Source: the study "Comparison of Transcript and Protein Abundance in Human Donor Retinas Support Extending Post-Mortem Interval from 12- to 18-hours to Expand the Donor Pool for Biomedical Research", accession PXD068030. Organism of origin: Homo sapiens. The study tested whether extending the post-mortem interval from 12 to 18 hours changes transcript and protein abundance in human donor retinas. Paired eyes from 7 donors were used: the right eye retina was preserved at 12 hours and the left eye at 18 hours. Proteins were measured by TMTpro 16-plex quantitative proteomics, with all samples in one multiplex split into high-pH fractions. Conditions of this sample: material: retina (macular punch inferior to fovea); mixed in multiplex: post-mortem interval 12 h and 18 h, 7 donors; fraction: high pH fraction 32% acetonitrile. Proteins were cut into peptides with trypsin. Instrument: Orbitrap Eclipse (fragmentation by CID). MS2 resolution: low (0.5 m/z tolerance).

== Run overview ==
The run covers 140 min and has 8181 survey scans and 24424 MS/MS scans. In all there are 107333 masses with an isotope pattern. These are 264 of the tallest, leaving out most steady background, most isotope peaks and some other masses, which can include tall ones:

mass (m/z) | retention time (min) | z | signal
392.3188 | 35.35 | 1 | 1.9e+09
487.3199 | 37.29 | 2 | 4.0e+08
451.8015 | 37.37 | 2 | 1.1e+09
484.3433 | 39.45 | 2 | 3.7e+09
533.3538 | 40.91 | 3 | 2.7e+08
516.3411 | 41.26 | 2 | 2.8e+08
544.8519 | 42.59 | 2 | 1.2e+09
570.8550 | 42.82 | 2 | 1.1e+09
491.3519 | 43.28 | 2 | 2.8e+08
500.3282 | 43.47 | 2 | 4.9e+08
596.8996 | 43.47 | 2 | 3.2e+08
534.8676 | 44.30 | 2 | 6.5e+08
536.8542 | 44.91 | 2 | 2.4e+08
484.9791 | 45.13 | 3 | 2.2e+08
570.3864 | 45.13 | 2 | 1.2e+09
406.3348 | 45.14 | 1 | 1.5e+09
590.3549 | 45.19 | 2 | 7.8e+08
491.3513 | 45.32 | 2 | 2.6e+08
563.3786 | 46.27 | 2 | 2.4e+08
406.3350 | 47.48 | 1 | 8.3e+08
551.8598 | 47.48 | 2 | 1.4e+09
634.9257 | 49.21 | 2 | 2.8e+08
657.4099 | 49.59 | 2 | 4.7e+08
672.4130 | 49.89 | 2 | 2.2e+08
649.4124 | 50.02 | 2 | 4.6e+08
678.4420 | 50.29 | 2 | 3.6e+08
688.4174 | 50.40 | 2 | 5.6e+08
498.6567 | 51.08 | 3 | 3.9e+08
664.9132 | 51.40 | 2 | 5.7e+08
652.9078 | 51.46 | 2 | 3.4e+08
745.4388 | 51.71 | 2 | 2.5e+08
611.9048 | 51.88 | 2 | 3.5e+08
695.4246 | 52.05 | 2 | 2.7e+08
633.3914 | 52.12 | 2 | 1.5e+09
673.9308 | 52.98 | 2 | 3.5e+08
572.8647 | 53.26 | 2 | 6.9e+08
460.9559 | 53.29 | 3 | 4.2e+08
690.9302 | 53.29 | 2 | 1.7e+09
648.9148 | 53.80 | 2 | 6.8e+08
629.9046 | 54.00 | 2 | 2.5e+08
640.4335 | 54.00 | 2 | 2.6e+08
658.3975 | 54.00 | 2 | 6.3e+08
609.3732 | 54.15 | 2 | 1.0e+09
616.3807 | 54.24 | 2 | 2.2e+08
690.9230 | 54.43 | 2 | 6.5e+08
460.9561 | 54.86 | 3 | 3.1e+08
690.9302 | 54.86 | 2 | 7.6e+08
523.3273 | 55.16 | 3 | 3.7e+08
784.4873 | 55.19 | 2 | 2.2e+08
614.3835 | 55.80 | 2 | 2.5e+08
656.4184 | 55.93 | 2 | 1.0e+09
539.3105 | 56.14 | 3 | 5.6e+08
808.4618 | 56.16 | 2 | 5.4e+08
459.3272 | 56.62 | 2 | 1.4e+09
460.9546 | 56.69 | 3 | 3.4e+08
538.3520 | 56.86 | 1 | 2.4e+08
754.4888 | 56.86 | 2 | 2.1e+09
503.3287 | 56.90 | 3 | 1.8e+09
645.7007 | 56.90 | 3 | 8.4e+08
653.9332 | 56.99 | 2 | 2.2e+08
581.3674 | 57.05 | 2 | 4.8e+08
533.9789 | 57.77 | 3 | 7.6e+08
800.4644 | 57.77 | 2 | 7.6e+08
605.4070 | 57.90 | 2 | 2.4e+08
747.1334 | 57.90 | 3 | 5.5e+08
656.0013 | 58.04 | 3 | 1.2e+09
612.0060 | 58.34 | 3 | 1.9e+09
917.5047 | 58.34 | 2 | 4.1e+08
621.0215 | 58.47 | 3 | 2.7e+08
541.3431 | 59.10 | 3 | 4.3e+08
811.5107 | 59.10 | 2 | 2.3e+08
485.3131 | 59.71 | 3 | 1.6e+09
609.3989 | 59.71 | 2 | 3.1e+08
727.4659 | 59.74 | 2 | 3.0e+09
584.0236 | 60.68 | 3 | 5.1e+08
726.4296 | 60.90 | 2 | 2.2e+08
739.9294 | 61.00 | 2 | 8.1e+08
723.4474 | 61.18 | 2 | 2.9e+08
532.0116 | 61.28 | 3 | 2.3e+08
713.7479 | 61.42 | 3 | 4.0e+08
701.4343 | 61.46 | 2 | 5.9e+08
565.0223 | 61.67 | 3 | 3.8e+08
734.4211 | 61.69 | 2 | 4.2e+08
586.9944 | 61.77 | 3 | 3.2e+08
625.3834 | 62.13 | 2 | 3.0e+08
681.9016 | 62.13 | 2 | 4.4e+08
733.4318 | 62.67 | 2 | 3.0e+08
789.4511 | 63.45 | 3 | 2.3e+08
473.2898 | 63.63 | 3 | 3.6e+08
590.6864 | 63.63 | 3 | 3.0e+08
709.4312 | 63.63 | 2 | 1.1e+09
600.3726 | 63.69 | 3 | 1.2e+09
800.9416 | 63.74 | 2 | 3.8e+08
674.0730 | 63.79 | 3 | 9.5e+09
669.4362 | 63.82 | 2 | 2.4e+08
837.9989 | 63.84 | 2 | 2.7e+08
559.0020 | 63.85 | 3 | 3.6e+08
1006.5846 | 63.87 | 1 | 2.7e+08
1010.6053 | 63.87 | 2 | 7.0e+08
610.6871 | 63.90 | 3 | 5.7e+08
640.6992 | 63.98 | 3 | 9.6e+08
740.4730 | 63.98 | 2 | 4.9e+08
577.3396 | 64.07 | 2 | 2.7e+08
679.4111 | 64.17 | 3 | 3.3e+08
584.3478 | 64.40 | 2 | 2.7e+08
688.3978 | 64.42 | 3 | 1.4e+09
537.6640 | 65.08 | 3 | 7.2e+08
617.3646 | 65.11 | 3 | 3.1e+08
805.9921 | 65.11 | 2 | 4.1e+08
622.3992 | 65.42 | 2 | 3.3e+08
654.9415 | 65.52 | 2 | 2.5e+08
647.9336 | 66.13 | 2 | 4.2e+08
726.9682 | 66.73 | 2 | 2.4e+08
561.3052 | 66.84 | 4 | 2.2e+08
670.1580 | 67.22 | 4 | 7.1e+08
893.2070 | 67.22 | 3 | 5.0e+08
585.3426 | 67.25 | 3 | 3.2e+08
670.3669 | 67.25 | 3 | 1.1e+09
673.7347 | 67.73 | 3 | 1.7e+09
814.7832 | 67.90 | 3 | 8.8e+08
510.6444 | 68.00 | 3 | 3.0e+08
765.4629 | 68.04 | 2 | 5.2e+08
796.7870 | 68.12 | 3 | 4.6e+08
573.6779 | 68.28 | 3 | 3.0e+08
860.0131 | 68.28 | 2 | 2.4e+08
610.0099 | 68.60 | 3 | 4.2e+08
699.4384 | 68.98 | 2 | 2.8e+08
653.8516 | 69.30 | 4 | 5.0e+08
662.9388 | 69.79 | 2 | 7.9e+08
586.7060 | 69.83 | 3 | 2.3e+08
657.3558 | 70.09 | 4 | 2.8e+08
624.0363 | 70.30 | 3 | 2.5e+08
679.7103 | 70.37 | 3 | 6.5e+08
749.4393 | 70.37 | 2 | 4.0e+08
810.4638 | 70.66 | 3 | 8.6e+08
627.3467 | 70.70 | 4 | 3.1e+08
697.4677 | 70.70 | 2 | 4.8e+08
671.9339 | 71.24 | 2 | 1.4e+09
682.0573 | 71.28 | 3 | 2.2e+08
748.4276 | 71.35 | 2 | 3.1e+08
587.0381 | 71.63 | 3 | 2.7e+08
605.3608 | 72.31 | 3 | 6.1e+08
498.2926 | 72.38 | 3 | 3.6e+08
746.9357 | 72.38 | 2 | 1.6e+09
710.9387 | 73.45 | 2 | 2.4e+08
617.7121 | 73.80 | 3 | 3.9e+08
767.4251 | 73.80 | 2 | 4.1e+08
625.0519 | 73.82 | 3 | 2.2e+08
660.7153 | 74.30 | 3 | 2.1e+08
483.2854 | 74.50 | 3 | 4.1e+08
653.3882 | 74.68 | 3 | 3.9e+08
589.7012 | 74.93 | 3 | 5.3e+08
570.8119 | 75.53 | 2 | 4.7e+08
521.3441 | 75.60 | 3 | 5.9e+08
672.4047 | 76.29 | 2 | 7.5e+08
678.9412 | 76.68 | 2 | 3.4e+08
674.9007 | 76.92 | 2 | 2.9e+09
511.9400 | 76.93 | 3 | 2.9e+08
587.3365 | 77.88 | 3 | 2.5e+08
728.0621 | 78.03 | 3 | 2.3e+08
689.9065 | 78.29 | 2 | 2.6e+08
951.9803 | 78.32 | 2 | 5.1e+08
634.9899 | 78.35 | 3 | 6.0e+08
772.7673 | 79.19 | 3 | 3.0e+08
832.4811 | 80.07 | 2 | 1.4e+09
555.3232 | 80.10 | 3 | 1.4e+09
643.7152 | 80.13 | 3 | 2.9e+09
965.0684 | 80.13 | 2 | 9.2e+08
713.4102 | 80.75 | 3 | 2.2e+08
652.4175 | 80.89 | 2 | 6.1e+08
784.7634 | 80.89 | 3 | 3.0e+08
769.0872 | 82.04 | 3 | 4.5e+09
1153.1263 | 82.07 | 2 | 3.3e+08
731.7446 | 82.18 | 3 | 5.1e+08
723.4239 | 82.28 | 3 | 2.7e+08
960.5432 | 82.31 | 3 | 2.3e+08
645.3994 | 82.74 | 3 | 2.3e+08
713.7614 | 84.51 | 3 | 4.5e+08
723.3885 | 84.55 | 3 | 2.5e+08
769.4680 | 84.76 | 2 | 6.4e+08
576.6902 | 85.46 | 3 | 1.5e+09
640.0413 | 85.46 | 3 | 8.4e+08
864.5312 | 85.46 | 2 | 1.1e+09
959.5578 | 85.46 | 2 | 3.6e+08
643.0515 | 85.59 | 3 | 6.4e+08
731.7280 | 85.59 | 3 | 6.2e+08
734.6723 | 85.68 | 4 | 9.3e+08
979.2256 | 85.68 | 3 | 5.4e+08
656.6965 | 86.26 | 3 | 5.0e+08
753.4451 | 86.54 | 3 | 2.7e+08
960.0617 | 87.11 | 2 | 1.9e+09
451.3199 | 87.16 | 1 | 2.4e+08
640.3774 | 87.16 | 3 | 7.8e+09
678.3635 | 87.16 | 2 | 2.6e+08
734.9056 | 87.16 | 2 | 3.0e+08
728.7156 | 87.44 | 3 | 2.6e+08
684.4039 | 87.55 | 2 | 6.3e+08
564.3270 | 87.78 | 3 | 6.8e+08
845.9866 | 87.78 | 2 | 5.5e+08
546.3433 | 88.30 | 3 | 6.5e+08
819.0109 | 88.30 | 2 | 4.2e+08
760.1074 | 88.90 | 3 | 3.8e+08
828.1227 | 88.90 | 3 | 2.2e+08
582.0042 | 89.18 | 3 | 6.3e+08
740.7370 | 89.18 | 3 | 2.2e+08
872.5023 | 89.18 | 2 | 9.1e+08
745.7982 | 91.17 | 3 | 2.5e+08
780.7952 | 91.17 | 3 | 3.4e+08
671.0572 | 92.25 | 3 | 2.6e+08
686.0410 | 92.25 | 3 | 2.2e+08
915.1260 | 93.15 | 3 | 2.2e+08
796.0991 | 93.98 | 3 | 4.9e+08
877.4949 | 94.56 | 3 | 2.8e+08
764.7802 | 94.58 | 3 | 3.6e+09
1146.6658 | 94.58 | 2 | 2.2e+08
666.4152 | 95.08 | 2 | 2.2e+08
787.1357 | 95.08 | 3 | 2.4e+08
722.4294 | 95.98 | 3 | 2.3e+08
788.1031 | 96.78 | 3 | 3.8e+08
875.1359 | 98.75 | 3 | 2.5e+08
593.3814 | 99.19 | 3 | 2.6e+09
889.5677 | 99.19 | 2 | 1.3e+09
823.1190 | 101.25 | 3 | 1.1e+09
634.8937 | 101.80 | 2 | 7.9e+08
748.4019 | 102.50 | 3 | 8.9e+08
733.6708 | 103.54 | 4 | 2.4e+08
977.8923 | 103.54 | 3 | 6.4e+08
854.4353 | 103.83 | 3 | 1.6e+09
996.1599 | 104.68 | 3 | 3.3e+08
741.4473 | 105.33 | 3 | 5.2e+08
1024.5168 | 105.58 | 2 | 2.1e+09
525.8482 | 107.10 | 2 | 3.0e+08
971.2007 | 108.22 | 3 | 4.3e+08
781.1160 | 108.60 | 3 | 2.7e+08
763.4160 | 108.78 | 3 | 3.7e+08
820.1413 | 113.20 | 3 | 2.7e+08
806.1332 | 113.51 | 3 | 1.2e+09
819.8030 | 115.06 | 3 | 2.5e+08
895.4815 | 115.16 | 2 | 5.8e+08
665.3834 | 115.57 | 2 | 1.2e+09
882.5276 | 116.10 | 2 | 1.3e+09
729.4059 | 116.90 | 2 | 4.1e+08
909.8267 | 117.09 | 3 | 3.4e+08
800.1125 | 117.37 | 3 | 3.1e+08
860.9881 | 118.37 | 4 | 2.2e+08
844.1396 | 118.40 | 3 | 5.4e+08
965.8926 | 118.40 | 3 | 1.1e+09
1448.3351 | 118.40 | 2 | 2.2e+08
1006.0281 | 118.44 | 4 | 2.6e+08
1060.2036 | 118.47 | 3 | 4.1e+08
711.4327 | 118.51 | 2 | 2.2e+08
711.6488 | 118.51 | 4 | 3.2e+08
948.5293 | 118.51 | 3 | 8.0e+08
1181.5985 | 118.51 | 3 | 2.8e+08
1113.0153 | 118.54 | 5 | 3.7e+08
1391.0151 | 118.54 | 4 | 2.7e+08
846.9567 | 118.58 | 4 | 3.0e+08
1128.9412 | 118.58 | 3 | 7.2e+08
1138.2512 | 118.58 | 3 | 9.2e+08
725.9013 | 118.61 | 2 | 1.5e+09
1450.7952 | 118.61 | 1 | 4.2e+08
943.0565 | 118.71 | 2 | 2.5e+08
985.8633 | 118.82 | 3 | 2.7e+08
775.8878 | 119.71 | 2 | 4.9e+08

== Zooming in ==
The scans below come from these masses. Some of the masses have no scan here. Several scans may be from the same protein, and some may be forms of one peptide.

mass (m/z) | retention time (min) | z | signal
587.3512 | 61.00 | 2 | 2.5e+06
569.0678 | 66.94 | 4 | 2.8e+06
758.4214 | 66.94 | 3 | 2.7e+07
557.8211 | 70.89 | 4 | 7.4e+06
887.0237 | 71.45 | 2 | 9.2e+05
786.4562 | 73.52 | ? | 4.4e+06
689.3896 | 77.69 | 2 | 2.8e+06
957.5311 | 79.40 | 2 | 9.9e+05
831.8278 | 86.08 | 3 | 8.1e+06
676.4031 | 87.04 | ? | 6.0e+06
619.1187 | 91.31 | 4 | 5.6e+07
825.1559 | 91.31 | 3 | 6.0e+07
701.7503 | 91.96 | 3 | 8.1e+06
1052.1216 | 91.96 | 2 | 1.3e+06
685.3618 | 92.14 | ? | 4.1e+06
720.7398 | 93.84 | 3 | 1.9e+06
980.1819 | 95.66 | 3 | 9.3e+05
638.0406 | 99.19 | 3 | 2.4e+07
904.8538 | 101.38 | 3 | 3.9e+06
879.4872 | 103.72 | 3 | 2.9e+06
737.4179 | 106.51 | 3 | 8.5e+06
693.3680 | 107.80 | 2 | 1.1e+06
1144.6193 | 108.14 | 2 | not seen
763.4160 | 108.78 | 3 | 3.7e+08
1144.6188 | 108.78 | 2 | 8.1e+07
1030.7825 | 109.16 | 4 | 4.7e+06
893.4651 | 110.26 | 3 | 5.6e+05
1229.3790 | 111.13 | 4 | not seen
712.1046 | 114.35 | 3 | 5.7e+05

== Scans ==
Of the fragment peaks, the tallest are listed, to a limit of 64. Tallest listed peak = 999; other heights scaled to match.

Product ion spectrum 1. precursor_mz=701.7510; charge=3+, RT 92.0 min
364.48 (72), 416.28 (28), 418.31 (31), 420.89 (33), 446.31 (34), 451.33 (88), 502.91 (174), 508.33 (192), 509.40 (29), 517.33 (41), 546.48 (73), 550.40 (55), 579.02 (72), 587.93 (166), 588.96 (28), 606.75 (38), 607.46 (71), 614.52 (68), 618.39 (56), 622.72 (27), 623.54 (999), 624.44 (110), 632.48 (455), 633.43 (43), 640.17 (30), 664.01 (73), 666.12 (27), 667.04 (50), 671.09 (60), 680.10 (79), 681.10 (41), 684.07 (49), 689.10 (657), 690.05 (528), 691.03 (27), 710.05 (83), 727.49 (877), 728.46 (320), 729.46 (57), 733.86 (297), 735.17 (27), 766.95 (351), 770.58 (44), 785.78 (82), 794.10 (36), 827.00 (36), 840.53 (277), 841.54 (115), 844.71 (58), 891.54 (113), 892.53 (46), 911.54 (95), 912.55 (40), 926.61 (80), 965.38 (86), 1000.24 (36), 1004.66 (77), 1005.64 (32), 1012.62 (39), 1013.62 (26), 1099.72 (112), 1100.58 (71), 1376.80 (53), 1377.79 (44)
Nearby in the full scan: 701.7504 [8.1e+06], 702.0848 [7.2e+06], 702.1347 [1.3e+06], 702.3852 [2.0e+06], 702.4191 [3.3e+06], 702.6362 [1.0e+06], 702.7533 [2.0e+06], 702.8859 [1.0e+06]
Peak identities: 416.28 = y3, 517.33 = y4, 727.49 = y6, 840.53 = y7, 420.89 = y7++, 911.54 = y8, 1012.62 = y9, 1099.72 = y10, 550.40 = y10++, 418.31 = b1, 618.39 = b3, 891.54 = b6, 1004.66 = b7, 502.91 = b7++, 546.48 = b8++, 632.48 = b10++, 1376.80 = b11, 689.10 = b11++, 794.10 = b13++, 844.71 = b14++, 965.38 = b16++, 587.93 = b9-H2O++, 623.54 = b10-H2O++, 728.46 = y6 M+1, 841.54 = y7 M+1, 892.53 = b6 M+1, 912.55 = y8 M+1, 1005.64 = b7 M+1, 1013.62 = y9 M+1, 1100.58 = y10 M+1, 1377.79 = b11 M+1
Peptide candidates:
1. (+304.21)-LSLSN(+0.98)AISTALPLTQLR (0.95)

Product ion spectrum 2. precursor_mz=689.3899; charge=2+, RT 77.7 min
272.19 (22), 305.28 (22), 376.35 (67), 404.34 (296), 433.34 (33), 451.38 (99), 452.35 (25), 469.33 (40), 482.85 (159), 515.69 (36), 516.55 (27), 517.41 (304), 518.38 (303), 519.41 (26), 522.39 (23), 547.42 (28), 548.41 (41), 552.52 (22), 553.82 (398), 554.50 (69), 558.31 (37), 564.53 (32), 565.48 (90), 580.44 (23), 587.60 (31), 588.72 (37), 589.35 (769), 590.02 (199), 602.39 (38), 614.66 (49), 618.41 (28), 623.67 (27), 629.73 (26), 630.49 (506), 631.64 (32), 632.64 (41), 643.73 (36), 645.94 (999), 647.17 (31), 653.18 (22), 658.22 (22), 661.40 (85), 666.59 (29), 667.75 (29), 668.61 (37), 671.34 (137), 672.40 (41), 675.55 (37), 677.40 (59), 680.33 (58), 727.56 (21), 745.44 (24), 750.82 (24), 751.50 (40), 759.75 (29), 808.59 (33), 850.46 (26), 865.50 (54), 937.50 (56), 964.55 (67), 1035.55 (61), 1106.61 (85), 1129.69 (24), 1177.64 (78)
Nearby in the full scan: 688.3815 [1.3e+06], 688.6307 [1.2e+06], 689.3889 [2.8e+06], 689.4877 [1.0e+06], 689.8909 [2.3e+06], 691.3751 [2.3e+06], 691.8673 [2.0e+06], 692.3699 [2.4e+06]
Peak identities: -
Peptide candidates: no peptide assigned

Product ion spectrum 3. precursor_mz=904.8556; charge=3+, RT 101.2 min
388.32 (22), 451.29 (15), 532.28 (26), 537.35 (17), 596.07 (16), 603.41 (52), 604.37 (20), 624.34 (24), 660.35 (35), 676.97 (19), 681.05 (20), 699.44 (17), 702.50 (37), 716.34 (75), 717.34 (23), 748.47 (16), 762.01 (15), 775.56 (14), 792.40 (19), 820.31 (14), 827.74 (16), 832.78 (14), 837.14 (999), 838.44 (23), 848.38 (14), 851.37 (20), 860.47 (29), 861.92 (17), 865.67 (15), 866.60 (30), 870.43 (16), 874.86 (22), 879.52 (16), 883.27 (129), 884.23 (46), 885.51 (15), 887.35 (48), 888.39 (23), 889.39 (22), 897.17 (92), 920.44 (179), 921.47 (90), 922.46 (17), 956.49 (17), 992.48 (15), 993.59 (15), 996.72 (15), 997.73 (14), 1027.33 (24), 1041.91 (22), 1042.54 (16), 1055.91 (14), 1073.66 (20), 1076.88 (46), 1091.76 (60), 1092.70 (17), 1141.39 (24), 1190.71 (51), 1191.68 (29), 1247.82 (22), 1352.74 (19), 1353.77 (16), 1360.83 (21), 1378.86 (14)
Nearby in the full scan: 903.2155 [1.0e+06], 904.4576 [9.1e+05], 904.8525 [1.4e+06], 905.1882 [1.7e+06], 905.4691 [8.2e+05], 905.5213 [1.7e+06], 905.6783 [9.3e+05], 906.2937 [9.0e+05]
Peak identities: 920.44 = y7, 1091.76 = b8, 1190.71 = b9, 1247.82 = b10, 624.34 = b10++, 1360.83 = b11, 897.17 = b12++, 1076.88 = b15++, 1141.39 = b16++, 837.14 = b18+++, 921.47 = y7 M+1, 1092.70 = b8 M+1, 1191.68 = b9 M+1
Peptide candidates:
1. (+304.21)-EIISSASVVGLK(+304.21)PYVENIW (0.99)

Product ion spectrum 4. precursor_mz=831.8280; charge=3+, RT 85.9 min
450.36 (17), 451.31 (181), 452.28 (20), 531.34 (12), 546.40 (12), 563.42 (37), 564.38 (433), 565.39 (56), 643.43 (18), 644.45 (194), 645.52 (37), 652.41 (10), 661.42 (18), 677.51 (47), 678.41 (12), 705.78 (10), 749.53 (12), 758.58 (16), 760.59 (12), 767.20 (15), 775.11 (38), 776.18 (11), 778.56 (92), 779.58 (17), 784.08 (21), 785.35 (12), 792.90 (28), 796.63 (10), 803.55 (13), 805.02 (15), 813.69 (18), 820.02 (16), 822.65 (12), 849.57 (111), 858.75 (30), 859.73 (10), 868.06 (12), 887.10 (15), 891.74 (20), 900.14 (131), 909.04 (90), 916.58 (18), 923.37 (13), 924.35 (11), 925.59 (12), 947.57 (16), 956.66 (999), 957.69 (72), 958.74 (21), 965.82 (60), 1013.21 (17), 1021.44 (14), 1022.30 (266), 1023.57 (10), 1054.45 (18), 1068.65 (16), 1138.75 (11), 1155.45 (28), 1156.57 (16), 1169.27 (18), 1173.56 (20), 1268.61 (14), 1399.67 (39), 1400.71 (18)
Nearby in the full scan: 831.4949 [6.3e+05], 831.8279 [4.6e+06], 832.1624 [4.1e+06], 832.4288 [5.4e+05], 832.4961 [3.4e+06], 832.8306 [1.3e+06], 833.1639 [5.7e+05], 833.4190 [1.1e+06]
Peak identities: 451.31 = y1, 564.38 = y2, 677.51 = y3, 778.56 = y4, 644.45 = b3, 858.75 = b14++, 909.04 = b15++, 965.82 = b16++, 1022.30 = b17++, 792.90 = b13-H2O++, 849.57 = b14-H2O++, 900.14 = b15-H2O++, 956.66 = b16-H2O++, 452.28 = y1 M+1, 565.39 = y2 M+1, 645.52 = b3 M+1, 678.41 = y3 M+1, 779.58 = y4 M+1
Peptide candidates:
1. (+304.21)-LLLPPTESGSESSITILK(+304.21) (0.99)

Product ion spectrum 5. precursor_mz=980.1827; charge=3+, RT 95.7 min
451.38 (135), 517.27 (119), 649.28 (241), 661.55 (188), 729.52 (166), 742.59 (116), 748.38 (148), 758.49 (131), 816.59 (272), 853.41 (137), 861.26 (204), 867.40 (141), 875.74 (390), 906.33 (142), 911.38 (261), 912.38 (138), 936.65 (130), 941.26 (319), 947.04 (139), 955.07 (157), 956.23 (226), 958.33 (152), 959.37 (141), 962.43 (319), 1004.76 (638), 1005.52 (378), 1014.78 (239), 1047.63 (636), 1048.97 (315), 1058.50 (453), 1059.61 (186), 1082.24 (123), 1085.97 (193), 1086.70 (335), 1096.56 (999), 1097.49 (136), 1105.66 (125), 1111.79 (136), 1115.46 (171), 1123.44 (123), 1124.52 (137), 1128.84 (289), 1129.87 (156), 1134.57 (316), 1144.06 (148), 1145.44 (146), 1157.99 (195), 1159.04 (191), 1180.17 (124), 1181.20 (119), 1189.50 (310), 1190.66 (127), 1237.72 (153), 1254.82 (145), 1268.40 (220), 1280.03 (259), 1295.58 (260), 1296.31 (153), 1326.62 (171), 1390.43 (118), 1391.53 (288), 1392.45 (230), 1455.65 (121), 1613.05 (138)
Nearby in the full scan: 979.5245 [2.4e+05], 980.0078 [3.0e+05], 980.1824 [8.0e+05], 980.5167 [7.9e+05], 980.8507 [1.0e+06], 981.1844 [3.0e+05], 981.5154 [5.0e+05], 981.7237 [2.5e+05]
Peak identities: 649.28 = y6, 748.38 = y7, 911.38 = y8, 1058.50 = y9, 1189.50 = y10, 1326.62 = y11, 1455.65 = y12, 956.23 = y16++, 1105.66 = y19++, 1268.40 = y22++, 517.27 = b2, 729.52 = b4, 816.59 = b5, 742.59 = b11++, 1613.05 = b12, 875.74 = b13++, 941.26 = b14++, 1014.78 = b15++, 1096.56 = b16++, 1295.58 = b20++, 912.38 = y8 M+1, 1059.61 = y9 M+1, 1190.66 = y10 M+1
Peptide candidates:
1. (+304.21)-VLVLSPDTLQLEHMFYVGQDSSR (0.99)

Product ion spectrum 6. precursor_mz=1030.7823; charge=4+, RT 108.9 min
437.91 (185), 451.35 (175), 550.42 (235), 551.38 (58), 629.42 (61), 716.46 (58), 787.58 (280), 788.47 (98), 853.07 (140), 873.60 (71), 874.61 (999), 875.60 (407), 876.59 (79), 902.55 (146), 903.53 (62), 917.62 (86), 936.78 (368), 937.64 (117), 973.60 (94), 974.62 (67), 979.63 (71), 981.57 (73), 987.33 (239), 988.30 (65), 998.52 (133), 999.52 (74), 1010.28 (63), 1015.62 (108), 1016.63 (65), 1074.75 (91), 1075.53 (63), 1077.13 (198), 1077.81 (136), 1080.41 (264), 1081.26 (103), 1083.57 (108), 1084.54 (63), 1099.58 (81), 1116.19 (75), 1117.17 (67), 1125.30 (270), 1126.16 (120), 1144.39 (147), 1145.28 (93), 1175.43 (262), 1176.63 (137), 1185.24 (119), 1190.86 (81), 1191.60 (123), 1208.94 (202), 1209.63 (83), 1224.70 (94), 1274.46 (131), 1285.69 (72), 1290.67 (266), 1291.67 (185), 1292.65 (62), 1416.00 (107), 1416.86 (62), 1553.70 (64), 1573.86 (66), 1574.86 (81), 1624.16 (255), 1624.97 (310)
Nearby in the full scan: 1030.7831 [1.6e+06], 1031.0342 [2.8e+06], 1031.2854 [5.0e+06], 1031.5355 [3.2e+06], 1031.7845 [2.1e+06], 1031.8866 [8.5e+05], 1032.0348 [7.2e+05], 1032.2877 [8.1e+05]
Peak identities: 451.35 = y1, 550.42 = y2, 874.61 = y5, 437.91 = y5++, 973.60 = y6, 936.78 = y14++, 987.33 = y15++, 1080.41 = y17++, 1144.39 = y18++, 1208.94 = y19++, 1274.46 = y20++, 1416.00 = y23++, 629.42 = b3, 716.46 = b4, 902.55 = b5, 1015.62 = b6, 1290.67 = b8, 1573.86 = b11, 787.58 = b11++, 853.07 = b12++, 917.62 = b13++, 981.57 = b14++, 1010.28 = b15++, 1074.75 = b16++, 1125.30 = b17++, 1624.16 = b26++, 998.52 = b6-NH3, 1116.19 = b17-H2O++, 875.60 = y5 M+1, 903.53 = b5 M+1, 974.62 = y6 M+1, 999.52 = b6-NH3 M+1, 1016.63 = b6 M+1, 1291.67 = b8 M+1
Peptide candidates:
1. (+304.21)-PVQSWLC(+57.02)DPDAMEQGETPLTMLQSQVPNIVK(+304.21) (0.99)

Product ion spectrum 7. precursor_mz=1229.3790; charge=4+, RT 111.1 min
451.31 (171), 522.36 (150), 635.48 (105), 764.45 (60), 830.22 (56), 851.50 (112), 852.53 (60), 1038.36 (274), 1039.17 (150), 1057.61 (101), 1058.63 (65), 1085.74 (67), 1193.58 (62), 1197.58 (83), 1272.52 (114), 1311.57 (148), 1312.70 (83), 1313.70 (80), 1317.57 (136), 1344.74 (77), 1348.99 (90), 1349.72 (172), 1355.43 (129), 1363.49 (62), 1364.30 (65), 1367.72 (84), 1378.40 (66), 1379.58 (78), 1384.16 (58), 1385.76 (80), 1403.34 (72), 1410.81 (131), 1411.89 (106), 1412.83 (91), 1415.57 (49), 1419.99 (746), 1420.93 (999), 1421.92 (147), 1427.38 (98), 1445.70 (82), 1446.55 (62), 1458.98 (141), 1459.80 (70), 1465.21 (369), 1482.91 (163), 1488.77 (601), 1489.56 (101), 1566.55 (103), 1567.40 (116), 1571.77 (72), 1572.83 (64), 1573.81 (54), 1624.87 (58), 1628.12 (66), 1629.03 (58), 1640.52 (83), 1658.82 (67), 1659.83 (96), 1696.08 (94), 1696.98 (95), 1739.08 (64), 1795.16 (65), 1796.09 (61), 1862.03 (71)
Peak identities: 451.31 = y1, 522.36 = y2, 635.48 = y3, 764.45 = y4, 851.50 = y5, 1038.36 = y16++, 1628.12 = y27++, 1571.77 = b12, 1658.82 = b13, 1419.99 = b24++, 1566.55 = b27++, 1795.16 = b31++, 1410.81 = b24-H2O++, 852.53 = y5 M+1, 1572.83 = b12 M+1
Peptide candidates:
1. (+304.21)-SAFSNLSTSQMLSPAQDSHTNTDLPPVSEQIMQTLSELAK(+304.21) with an M+2 precursor (0.75)
2. (+304.21)-SAFSN(+0.98)LSTSQMLSPAQDSHTNTDLPPVSEQIMQTLSELAK(+304.21) with an M+1 precursor (0.05)
3. none of these (0.20)
Either deamidation, or the instrument picked a heavier isotope.

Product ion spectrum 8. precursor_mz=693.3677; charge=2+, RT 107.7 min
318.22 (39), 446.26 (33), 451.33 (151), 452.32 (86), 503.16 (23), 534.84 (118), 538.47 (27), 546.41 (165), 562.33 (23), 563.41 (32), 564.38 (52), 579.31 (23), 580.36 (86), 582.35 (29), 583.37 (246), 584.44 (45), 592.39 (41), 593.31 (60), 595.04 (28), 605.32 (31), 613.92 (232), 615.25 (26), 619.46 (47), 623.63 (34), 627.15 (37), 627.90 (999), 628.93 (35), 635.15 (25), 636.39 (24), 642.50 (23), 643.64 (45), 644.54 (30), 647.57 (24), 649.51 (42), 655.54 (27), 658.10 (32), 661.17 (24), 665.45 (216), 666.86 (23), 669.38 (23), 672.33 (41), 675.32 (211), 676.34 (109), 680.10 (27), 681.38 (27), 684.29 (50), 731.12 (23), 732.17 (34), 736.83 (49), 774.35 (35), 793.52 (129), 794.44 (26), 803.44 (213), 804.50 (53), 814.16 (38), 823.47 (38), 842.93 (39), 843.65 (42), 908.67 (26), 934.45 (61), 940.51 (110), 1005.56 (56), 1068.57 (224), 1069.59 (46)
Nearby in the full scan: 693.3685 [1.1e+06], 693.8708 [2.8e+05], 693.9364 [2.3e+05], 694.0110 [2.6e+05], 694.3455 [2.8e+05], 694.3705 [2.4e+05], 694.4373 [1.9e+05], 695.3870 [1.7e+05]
Peak identities: 318.22 = y2, 446.26 = y3, 593.31 = y4, 803.44 = y6, 934.45 = y7, 452.32 = b1, 583.37 = b2, 793.52 = b4, 940.51 = b5, 1068.57 = b6, 584.44 = b2 M+1, 794.44 = b4 M+1, 804.50 = y6 M+1, 1069.59 = b6 M+1
Peptide candidates:
1. (+304.21)-FMPIM(+15.99)QWL (0.99)

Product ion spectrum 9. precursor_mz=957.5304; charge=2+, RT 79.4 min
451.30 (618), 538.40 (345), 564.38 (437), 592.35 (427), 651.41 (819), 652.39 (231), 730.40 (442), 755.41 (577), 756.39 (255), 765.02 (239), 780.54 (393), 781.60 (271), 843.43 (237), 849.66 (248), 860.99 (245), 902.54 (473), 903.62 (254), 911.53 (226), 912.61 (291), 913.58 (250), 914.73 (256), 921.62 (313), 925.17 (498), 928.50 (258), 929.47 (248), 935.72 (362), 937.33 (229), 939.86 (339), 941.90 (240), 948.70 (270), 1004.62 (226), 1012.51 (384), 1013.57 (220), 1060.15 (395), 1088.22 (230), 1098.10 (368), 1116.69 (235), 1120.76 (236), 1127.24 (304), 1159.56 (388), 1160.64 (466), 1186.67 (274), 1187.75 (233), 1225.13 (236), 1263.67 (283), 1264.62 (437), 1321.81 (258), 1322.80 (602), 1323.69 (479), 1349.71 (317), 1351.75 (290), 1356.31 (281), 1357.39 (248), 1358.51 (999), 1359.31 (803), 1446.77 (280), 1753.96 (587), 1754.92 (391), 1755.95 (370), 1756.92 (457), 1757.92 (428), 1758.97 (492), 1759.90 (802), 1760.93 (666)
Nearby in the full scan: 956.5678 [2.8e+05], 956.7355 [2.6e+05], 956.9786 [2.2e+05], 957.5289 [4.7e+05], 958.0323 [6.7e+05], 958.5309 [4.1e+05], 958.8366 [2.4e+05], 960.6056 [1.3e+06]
Peak identities: 651.41 = y3, 780.54 = y4, 911.53 = y5, 1012.51 = y6, 1159.56 = y7, 1322.80 = y8, 592.35 = b3, 755.41 = b4, 902.54 = b5, 1263.67 = b8, 451.30 = y1 or a2, 564.38 = y2 or a3, 948.70 = parent-H2O++, 652.39 = y3 M+1, 756.39 = b4 M+1, 903.62 = b5 M+1, 1013.57 = y6 M+1, 1323.69 = y8 M+1
Peptide candidates:
1. (+304.21)-SSIYFTMESLK(+304.21) (0.99)

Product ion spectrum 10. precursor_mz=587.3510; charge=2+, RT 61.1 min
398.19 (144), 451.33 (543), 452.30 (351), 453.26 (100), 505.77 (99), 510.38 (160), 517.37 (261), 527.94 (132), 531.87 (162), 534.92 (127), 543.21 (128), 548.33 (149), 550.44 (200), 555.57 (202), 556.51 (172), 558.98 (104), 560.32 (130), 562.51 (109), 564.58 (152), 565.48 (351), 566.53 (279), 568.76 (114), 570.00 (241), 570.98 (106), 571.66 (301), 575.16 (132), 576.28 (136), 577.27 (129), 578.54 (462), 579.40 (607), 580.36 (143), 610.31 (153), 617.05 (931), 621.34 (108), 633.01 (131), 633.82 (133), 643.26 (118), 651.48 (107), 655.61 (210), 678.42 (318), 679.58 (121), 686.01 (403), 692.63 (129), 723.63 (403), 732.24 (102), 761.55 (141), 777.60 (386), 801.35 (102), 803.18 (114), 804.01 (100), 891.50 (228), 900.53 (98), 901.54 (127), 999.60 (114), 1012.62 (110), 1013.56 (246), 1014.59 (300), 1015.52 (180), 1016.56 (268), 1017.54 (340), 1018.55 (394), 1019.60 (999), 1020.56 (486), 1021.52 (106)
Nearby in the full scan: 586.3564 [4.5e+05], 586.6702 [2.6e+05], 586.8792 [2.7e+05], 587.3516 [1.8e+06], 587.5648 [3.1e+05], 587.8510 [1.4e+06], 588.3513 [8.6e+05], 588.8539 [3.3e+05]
Peak identities: 900.53 = b5, 999.60 = b6, 578.54 = parent-H2O++
Peptide candidates:
1. (+304.21)-FYATLVR (0.60)
2. none of these (0.40)

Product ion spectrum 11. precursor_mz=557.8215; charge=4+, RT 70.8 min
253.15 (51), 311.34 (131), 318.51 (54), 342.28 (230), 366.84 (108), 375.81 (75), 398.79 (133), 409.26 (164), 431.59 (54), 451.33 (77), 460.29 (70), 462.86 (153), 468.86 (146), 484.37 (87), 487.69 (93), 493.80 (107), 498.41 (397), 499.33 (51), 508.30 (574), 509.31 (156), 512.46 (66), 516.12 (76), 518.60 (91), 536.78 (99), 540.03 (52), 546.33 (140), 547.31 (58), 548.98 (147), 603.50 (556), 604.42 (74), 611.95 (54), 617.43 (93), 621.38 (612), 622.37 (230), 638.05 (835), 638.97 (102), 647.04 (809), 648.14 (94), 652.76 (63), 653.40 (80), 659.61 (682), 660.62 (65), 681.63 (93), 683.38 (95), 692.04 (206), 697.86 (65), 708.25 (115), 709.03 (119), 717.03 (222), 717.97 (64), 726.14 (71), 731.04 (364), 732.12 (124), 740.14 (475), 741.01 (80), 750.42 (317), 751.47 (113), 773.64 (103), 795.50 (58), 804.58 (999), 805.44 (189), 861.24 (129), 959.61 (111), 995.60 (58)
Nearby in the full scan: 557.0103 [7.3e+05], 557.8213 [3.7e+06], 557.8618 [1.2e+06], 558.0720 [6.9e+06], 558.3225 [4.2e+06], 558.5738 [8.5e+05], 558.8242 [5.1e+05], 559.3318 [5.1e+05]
Peak identities: 253.15 = y2, 409.26 = y3, 508.30 = y4, 621.38 = y5, 311.34 = y5++, 750.42 = y6, 375.81 = y6++, 468.86 = y7++, 512.46 = y8++, 617.43 = y10++, 652.76 = y11++, 717.03 = y12++, 773.64 = y13++, 546.33 = b2, 683.38 = b3, 398.79 = b4++, 462.86 = b5++, 995.60 = b6, 498.41 = b6++, 603.50 = b8++, 647.04 = b9++, 740.14 = b10++, 804.58 = b11++, 861.24 = b12++, 659.61 = b14+++, 692.04 = b15+++, 638.05 = b9-H2O++, 731.04 = b10-H2O++, 795.50 = b11-H2O++, 509.31 = y4 M+1, 547.31 = b2 M+1, 622.37 = y5 M+1, 751.47 = y6 M+1
Peptide candidates:
1. (+304.21)-LQHIQAPLSWELVRPH (0.99)

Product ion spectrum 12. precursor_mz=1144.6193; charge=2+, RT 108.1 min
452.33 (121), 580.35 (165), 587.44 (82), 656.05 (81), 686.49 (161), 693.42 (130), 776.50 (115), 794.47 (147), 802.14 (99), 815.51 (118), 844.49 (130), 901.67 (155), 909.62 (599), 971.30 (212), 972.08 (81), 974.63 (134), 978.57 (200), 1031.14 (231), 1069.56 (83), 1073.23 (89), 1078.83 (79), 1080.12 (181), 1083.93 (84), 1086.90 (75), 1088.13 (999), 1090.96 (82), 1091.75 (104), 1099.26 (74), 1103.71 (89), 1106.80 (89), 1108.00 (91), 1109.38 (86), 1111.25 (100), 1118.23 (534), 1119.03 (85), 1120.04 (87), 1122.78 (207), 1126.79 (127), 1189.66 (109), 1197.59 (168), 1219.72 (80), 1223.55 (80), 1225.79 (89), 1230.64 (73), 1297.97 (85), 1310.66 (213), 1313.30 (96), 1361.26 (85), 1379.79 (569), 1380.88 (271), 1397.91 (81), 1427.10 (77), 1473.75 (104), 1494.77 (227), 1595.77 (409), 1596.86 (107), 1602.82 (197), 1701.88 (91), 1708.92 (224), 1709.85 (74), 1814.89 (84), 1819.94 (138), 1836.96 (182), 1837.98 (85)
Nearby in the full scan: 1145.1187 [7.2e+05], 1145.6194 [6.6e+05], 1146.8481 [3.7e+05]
Peak identities: 587.44 = y5, 686.49 = y6, 815.51 = y7, 978.57 = y8, 1091.75 = y9, 1219.72 = y10, 1379.79 = y11, 1494.77 = y12, 1595.77 = y13, 1708.92 = y14, 1836.96 = y15, 452.33 = b1, 580.35 = b2, 693.42 = b3, 794.47 = b4, 909.62 = b5, 1069.56 = b6, 1197.59 = b7, 1310.66 = b8, 1473.75 = b9, 1602.82 = b10, 1701.88 = b11, 1814.89 = b12, 1819.94 = y15-NH3, 776.50 = b4-H2O, 1380.88 = y11 M+1, 1596.86 = y13 M+1, 1709.85 = y14 M+1, 1837.98 = y15 M+1
Peptide candidates:
1. (+304.21)-FQLTDC(+57.02)QIYEVLSVIR (0.99)

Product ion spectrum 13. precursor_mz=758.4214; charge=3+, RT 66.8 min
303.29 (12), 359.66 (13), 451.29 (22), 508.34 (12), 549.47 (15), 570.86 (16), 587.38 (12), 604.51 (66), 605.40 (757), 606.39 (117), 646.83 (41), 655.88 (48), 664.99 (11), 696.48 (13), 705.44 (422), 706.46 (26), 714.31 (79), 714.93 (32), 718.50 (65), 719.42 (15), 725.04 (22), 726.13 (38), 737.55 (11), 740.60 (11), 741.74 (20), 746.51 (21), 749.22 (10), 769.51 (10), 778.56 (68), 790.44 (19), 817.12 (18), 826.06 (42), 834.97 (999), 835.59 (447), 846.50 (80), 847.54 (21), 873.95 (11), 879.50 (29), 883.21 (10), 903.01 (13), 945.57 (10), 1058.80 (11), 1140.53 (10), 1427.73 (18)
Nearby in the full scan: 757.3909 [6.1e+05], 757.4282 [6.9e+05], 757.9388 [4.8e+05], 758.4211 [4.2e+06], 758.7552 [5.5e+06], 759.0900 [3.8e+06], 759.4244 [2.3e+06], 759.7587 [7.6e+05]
Peak identities: 451.29 = y1, 605.40 = y3, 718.50 = y4, 846.50 = y5, 879.50 = b6, 1140.53 = b8, 1427.73 = b11, 714.31 = b11++, 778.56 = b12++, 834.97 = b13++, 655.88 = b10-H2O++, 826.06 = b13-H2O++, 705.44 = b4-H2O or b11-H2O++, 606.39 = y3 M+1, 719.42 = y4 M+1, 847.54 = y5 M+1
Peptide candidates:
1. (+304.21)-MLSSGVC(+57.02)TSTVQLPGK(+304.21) (0.99)

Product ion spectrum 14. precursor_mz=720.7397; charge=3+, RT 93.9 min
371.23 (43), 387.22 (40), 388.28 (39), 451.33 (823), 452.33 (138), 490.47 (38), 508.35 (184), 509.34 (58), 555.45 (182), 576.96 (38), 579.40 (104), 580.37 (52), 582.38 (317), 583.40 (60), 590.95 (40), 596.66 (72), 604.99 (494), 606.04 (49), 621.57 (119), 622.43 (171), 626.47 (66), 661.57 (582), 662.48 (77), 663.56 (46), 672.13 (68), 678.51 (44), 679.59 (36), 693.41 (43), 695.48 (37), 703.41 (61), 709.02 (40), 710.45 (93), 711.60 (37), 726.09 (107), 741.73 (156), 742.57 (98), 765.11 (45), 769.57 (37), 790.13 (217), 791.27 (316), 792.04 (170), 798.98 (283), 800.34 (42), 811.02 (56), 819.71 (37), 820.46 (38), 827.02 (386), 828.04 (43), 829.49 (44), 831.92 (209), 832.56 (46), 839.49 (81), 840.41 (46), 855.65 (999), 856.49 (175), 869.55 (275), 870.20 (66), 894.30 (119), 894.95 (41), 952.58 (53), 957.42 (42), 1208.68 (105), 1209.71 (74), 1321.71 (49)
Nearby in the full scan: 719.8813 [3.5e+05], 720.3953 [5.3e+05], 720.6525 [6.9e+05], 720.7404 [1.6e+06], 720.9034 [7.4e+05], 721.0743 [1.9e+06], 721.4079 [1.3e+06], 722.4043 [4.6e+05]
Peak identities: 451.33 = y1, 582.38 = y2, 710.45 = y3, 839.49 = y4, 952.58 = y5, 590.95 = y7++, 622.43 = b3, 555.45 = b7++, 1208.68 = b8, 604.99 = b8++, 1321.71 = b9, 661.57 = b9++, 726.09 = b10++, 790.13 = b11++, 855.65 = b12++, 693.41 = y3-NH3, 583.40 = y2 M+1, 711.60 = y3 M+1, 840.41 = y4 M+1, 1209.71 = b8 M+1
Peptide candidates:
1. (+304.21)-FVAPFNEVIEQMK(+304.21) (0.99)

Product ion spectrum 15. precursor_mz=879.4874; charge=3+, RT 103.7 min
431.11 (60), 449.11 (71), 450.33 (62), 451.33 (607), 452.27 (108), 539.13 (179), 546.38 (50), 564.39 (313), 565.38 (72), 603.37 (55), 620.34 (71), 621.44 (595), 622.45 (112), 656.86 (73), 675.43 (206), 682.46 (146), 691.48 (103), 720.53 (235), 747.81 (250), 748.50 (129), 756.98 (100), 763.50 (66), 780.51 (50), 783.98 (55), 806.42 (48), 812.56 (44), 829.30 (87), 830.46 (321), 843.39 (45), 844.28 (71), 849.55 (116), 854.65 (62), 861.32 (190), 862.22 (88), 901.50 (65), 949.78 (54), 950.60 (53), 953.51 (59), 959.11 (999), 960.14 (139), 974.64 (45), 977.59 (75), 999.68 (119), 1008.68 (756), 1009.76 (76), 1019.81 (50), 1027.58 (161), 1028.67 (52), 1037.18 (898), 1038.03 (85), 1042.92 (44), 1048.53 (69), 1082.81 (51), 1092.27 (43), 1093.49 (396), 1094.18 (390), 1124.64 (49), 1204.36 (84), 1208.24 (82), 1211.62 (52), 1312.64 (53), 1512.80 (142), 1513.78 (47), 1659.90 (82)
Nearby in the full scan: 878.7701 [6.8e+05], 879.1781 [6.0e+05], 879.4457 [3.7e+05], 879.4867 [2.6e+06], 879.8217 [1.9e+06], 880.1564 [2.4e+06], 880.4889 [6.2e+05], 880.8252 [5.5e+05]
Peak identities: 451.33 = y1, 564.39 = y2, 621.44 = y3, 720.53 = y4, 849.55 = y5, 977.59 = y6, 1124.64 = y7, 675.43 = b3, 901.50 = b5, 1048.53 = b6, 1211.62 = b7, 1312.64 = b8, 656.86 = b8++, 1512.80 = b10, 756.98 = b10++, 1659.90 = b11, 830.46 = b11++, 959.11 = b13++, 1008.68 = b14++, 1037.18 = b15++, 1093.49 = b16++, 603.37 = y3-H2O, 691.48 = b9-H2O++, 999.68 = b14-H2O++, 452.27 = y1 M+1, 565.38 = y2 M+1, 622.45 = y3 M+1, 1513.78 = b10 M+1
Peptide candidates:
1. (+304.21)-QLEPEFYTSLFQEVGLK(+304.21) (0.99)

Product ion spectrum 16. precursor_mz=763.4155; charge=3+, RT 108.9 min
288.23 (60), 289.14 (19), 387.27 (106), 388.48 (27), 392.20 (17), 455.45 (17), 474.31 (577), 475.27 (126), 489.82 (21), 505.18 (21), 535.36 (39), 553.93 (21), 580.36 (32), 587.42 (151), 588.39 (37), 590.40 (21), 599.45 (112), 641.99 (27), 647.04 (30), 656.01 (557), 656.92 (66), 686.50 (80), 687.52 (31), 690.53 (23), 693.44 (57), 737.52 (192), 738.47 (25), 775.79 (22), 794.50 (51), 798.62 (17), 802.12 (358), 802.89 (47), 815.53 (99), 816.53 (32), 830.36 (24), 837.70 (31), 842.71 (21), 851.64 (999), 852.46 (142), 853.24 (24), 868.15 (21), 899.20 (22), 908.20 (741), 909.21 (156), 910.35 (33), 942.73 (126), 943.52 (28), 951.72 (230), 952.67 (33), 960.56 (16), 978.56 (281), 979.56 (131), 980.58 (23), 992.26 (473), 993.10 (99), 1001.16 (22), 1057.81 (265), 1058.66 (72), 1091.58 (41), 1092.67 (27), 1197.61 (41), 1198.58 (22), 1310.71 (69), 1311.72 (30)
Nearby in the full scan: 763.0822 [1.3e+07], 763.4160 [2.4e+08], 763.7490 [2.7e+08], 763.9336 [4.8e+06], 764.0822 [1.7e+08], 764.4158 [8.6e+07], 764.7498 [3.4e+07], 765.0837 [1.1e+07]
Same neutral mass as scan 12, in a different charge state. Shared peaks include scan 12's b4, b7, b8, y5, y6, y7, y8 and y9.
Peak identities: 288.23 = y2, 387.27 = y3, 474.31 = y4, 587.42 = y5, 686.50 = y6, 815.53 = y7, 978.56 = y8, 489.82 = y8++, 1091.58 = y9, 690.53 = y11++, 580.36 = b2, 693.44 = b3, 794.50 = b4, 1197.61 = b7, 599.45 = b7++, 1310.71 = b8, 656.01 = b8++, 737.52 = b9++, 802.12 = b10++, 851.64 = b11++, 908.20 = b12++, 951.72 = b13++, 1001.16 = b14++, 1057.81 = b15++, 942.73 = b13-H2O++, 992.26 = b14-H2O++, 475.27 = y4 M+1, 588.39 = y5 M+1, 687.52 = y6 M+1, 816.53 = y7 M+1, 979.56 = y8 M+1, 1092.67 = y9 M+1, 1198.58 = b7 M+1, 1311.72 = b8 M+1
Peptide candidates:
1. (+304.21)-FQLTDC(+57.02)QIYEVLSVIR (0.99)

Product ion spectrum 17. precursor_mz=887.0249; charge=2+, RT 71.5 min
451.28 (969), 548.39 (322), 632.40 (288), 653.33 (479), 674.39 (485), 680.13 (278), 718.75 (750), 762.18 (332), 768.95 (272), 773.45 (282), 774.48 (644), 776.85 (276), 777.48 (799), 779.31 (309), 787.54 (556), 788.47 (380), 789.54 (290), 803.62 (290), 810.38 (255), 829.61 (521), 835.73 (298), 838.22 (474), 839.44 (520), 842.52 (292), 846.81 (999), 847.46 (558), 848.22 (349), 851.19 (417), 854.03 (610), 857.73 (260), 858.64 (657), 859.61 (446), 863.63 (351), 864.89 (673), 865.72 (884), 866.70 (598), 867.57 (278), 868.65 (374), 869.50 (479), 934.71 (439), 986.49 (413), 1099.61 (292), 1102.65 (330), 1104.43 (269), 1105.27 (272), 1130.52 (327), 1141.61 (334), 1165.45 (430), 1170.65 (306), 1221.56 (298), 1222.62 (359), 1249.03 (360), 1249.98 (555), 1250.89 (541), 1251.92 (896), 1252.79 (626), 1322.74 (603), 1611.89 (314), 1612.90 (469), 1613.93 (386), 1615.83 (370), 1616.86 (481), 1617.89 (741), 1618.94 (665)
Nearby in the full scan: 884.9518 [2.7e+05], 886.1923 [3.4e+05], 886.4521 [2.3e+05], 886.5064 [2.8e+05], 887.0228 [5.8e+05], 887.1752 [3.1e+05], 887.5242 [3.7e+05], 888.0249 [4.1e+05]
Peak identities: 451.28 = y1, 779.31 = y4, 1141.61 = y7, 632.40 = b3, 1322.74 = b9, 674.39 = y3-H2O
Peptide candidates:
1. (+304.21)-VIDNFTSQLK(+304.21) (0.50)
2. none of these (0.50)

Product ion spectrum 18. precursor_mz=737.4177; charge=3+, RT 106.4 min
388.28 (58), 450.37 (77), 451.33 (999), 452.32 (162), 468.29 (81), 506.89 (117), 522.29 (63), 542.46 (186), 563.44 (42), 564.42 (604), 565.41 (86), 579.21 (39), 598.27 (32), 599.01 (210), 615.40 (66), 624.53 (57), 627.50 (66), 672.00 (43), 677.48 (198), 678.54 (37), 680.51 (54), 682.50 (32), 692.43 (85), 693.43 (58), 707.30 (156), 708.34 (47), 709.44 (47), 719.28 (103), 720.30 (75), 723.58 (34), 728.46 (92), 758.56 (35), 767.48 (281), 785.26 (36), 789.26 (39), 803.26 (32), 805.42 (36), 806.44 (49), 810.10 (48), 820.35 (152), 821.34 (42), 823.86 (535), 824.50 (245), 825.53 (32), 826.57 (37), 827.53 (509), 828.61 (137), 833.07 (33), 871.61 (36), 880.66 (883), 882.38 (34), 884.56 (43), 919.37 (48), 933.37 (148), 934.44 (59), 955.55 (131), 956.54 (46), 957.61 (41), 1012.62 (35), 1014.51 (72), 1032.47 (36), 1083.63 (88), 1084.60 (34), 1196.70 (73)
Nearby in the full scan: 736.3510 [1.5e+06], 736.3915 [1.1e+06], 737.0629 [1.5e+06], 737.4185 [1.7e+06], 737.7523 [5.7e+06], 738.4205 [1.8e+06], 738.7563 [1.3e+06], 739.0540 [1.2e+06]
Peak identities: 451.33 = y1, 564.42 = y2, 677.48 = y3, 1014.51 = y6, 692.43 = y11++, 468.29 = b1, 615.40 = b2, 728.46 = b3, 827.53 = b4, 884.56 = b5, 955.55 = b6, 1012.62 = b7, 506.89 = b7++, 1083.63 = b8, 542.46 = b8++, 1196.70 = b9, 599.01 = b9++, 627.50 = b10++, 767.48 = b12++, 823.86 = b13++, 880.66 = b14++, 452.32 = y1 M+1, 565.41 = y2 M+1, 678.54 = y3 M+1, 828.61 = b4 M+1, 956.54 = b6 M+1, 1084.60 = b8 M+1
Peptide candidates:
1. (+304.21)-YFLVGAGAIGC(+47.98)ELLK(+304.21) (0.90)

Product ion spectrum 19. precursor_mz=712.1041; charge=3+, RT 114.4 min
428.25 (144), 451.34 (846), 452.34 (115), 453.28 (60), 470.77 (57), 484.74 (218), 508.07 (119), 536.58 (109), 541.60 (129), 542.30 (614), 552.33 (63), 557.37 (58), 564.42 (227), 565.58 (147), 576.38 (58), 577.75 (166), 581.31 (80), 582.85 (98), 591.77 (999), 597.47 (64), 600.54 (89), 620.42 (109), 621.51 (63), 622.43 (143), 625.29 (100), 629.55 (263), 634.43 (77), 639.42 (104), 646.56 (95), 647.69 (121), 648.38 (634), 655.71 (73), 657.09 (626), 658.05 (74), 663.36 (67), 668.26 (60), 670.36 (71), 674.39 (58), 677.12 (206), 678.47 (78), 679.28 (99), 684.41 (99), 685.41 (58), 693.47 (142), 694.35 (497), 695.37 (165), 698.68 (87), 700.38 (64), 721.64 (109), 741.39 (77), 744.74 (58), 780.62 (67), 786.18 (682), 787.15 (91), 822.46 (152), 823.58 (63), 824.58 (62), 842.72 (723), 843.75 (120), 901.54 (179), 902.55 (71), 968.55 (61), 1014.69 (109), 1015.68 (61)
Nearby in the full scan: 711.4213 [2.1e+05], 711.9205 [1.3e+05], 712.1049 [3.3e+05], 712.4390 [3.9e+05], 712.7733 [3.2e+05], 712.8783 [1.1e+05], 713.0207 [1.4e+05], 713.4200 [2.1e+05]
Peak identities: 451.34 = y1, 564.42 = y2, 693.47 = y3, 822.46 = y4, 901.54 = b5, 1014.69 = b6, 508.07 = b6++, 536.58 = b7++, 600.54 = b8++, 657.09 = b9++, 786.18 = b11++, 842.72 = b12++, 721.64 = b10++ or y10-H2O++, 452.34 = y1 M+1, 823.58 = y4 M+1, 902.55 = b5 M+1, 1015.68 = b6 M+1
Peptide candidates:
1. (+304.21)-LEQLILGQLEELK(+304.21) (0.99)

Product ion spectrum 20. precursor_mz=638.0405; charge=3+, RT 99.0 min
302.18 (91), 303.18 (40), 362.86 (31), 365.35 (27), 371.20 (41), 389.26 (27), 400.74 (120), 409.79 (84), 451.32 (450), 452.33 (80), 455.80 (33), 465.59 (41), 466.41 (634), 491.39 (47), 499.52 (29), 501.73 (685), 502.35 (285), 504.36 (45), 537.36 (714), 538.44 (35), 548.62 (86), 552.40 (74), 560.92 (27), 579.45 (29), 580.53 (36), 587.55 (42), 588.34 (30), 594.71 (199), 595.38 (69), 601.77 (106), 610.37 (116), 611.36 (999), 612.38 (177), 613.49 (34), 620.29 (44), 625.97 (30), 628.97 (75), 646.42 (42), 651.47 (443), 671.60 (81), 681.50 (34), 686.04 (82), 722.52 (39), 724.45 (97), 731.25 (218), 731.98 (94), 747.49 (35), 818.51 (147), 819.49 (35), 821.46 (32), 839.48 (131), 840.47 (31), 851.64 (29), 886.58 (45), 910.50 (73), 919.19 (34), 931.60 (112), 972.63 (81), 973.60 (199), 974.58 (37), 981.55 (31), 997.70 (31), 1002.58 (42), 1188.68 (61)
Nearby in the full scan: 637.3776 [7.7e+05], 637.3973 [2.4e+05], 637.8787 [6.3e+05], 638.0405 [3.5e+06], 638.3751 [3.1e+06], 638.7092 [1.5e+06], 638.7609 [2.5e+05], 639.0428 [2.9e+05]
Peak identities: 451.32 = y1, 611.36 = y2, 724.45 = y3, 362.86 = y3++, 839.48 = y4, 910.50 = y5, 455.80 = y5++, 981.55 = y6, 491.39 = y6++, 646.42 = b3, 747.49 = b4, 818.51 = b5, 409.79 = b5++, 931.60 = b6, 466.41 = b6++, 1002.58 = b7, 501.73 = b7++, 537.36 = b8++, 1188.68 = b9, 594.71 = b9++, 651.47 = b10++, 731.25 = b11++, 821.46 = y4-H2O, 452.33 = y1 M+1, 612.38 = y2 M+1, 819.49 = b5 M+1, 840.47 = y4 M+1
Peptide candidates:
1. (+304.21)-DILTAIAADLC(+57.02)K(+304.21) (0.99)

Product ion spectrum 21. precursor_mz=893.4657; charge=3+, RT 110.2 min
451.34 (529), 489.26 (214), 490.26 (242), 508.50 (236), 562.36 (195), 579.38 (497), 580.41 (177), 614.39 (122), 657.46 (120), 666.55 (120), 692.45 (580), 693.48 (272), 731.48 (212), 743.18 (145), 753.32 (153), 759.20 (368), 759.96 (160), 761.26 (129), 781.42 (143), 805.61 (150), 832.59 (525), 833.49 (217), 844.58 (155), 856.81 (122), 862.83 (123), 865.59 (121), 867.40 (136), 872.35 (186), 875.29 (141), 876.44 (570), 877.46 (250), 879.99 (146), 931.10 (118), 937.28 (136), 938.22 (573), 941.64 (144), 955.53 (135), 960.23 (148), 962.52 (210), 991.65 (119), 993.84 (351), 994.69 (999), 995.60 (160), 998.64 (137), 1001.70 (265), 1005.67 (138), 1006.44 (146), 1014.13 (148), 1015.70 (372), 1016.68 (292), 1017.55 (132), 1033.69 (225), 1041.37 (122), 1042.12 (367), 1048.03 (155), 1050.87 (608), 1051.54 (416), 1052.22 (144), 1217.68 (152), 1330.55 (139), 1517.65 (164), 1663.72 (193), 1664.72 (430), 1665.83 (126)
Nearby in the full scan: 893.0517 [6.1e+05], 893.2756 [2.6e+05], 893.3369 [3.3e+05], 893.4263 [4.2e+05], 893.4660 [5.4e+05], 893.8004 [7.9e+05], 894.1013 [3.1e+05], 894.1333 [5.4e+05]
Peak identities: 451.34 = y1, 579.38 = y2, 692.45 = y3, 805.61 = y4, 1015.70 = y6, 508.50 = y6++, 753.32 = b3, 1330.55 = b8, 759.20 = b9++, 1663.72 = b10, 832.59 = b10++, 993.84 = b13++, 1050.87 = b14++, 562.36 = y2-NH3, 998.64 = y6-NH3, 580.41 = y2 M+1, 693.48 = y3 M+1, 1016.68 = y6 M+1
Peptide candidates:
1. (+304.21)-DM(+15.99)WPDDSYWFPLLLQK(+304.21) (0.90)

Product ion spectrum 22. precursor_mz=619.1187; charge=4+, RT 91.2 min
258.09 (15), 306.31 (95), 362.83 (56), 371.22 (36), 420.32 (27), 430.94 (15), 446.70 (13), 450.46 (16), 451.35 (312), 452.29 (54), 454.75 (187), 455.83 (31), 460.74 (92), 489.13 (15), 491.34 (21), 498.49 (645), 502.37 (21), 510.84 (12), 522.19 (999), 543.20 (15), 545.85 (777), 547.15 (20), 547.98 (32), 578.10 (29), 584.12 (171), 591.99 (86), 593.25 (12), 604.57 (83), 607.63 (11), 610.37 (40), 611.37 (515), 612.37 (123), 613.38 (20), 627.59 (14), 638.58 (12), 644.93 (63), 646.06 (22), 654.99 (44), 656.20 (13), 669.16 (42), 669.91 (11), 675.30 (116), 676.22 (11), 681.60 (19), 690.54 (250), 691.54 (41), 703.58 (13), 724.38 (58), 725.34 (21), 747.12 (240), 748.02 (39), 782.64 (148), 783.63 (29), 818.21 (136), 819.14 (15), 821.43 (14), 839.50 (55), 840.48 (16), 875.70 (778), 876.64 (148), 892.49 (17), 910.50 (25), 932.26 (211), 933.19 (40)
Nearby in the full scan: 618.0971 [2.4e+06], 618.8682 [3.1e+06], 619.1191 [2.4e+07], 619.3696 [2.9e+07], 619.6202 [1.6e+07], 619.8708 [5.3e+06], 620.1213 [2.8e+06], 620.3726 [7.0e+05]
Against scan 20, the neutral mass is about 561.35 Da heavier. Recurring here: that scan's y1, y2, y3, y3++, y4 and y5. Shifted by that mass, divided by the ion's charge: that scan's b7++ to 782.64 (b9++ here), b8++ to 818.21 (b10++ here), b9++ to 875.70 (b11++ here), b10++ to 932.26 (b12++ here).
Peak identities: 451.35 = y1, 611.37 = y2, 306.31 = y2++, 724.38 = y3, 362.83 = y3++, 839.50 = y4, 420.32 = y4++, 910.50 = y5, 604.57 = b5++, 654.99 = b6++, 782.64 = b9++, 818.21 = b10++, 875.70 = b11++, 932.26 = b12++, 690.54 = y10++ or b7++, 747.12 = y11++ or b8++, 452.29 = y1 M+1, 612.37 = y2 M+1, 725.34 = y3 M+1, 840.48 = y4 M+1
Peptide candidates:
1. (+304.21)-EK(+304.21)DILTAIAADLC(+57.02)K(+304.21) (0.99)

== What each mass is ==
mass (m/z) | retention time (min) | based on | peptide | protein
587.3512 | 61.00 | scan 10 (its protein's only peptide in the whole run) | (+304.21)-FYATLVR (uncertain) | ARID1B, if the peptide is right (rests on one peptide)
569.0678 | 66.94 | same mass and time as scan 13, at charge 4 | (+304.21)-MLSSGVC(+57.02)TSTVQLPGK(+304.21) | RDH11
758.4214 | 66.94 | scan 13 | (+304.21)-MLSSGVC(+57.02)TSTVQLPGK(+304.21) | RDH11
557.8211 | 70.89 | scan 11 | (+304.21)-LQHIQAPLSWELVRPH | TMT1A
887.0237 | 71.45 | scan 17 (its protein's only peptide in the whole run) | (+304.21)-VIDNFTSQLK(+304.21) (uncertain) | CLIP1, if the peptide is right (rests on one peptide)
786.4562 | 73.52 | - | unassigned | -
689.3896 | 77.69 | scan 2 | unassigned | -
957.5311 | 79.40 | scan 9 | (+304.21)-SSIYFTMESLK(+304.21) | DYNC1H1
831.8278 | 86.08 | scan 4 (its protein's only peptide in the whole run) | (+304.21)-LLLPPTESGSESSITILK(+304.21) | CHL1 (rests on one peptide)
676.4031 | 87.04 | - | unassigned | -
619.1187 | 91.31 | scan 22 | (+304.21)-EK(+304.21)DILTAIAADLC(+57.02)K(+304.21) | ALDH3A2
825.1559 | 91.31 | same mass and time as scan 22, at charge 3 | (+304.21)-EK(+304.21)DILTAIAADLC(+57.02)K(+304.21) | ALDH3A2
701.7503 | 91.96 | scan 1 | (+304.21)-LSLSN(+0.98)AISTALPLTQLR | DYNC1H1
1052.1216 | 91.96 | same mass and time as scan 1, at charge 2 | (+304.21)-LSLSN(+0.98)AISTALPLTQLR | DYNC1H1
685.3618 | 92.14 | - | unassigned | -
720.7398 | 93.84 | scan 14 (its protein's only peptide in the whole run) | (+304.21)-FVAPFNEVIEQMK(+304.21) | BRAP (rests on one peptide)
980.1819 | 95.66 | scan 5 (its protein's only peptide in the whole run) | (+304.21)-VLVLSPDTLQLEHMFYVGQDSSR | ARHGEF17 (rests on one peptide)
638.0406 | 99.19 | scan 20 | (+304.21)-DILTAIAADLC(+57.02)K(+304.21) | ALDH3A2
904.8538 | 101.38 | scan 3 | (+304.21)-EIISSASVVGLK(+304.21)PYVENIW | CAND1
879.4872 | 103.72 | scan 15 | (+304.21)-QLEPEFYTSLFQEVGLK(+304.21) | RALGAPB
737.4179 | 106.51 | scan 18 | (+304.21)-YFLVGAGAIGC(+47.98)ELLK(+304.21) | UBA1
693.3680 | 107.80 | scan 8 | (+304.21)-FMPIM(+15.99)QWL | UBA1
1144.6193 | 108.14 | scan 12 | (+304.21)-FQLTDC(+57.02)QIYEVLSVIR | DPYSL2
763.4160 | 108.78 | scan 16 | (+304.21)-FQLTDC(+57.02)QIYEVLSVIR | DPYSL2
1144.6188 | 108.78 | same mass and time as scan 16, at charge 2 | (+304.21)-FQLTDC(+57.02)QIYEVLSVIR | DPYSL2
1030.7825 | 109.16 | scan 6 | (+304.21)-PVQSWLC(+57.02)DPDAMEQGETPLTMLQSQVPNIVK(+304.21) | CAND1
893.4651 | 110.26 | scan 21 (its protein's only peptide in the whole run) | (+304.21)-DM(+15.99)WPDDSYWFPLLLQK(+304.21) | NUDT1 (rests on one peptide)
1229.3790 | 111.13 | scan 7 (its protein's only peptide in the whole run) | (+304.21)-SAFSNLSTSQMLSPAQDSHTNTDLPPVSEQIMQTLSELAK(+304.21) with an M+2 precursor (uncertain) | EXOC4 (rests on one peptide)
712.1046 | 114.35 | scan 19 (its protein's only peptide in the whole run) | (+304.21)-LEQLILGQLEELK(+304.21) | KIFC2 (rests on one peptide)

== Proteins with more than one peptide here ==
- Scans 1 and 9: 2 peptides of Cytoplasmic dynein 1 heavy chain 1 (DYNC1H1, Q14204). These scans cover residues 3809-3819 and 4575-4591 of its 4646 residues.
- Scans 3 and 6: 2 peptides of Cullin-associated NEDD8-dissociated protein 1 (CAND1, Q86VP6). These scans cover residues 407-437 and 915-933 of its 1230 residues.
- Scans 8 and 18: 2 peptides of Ubiquitin-like modifier-activating enzyme 1 (UBA1, P22314). These scans cover residues 417-424 and 471-485 of its 1058 residues.
- Scans 20 and 22: 2 peptides of Aldehyde dehydrogenase family 3 member A2 (ALDH3A2, P51648). These scans cover residues 38-51 of its 485 residues.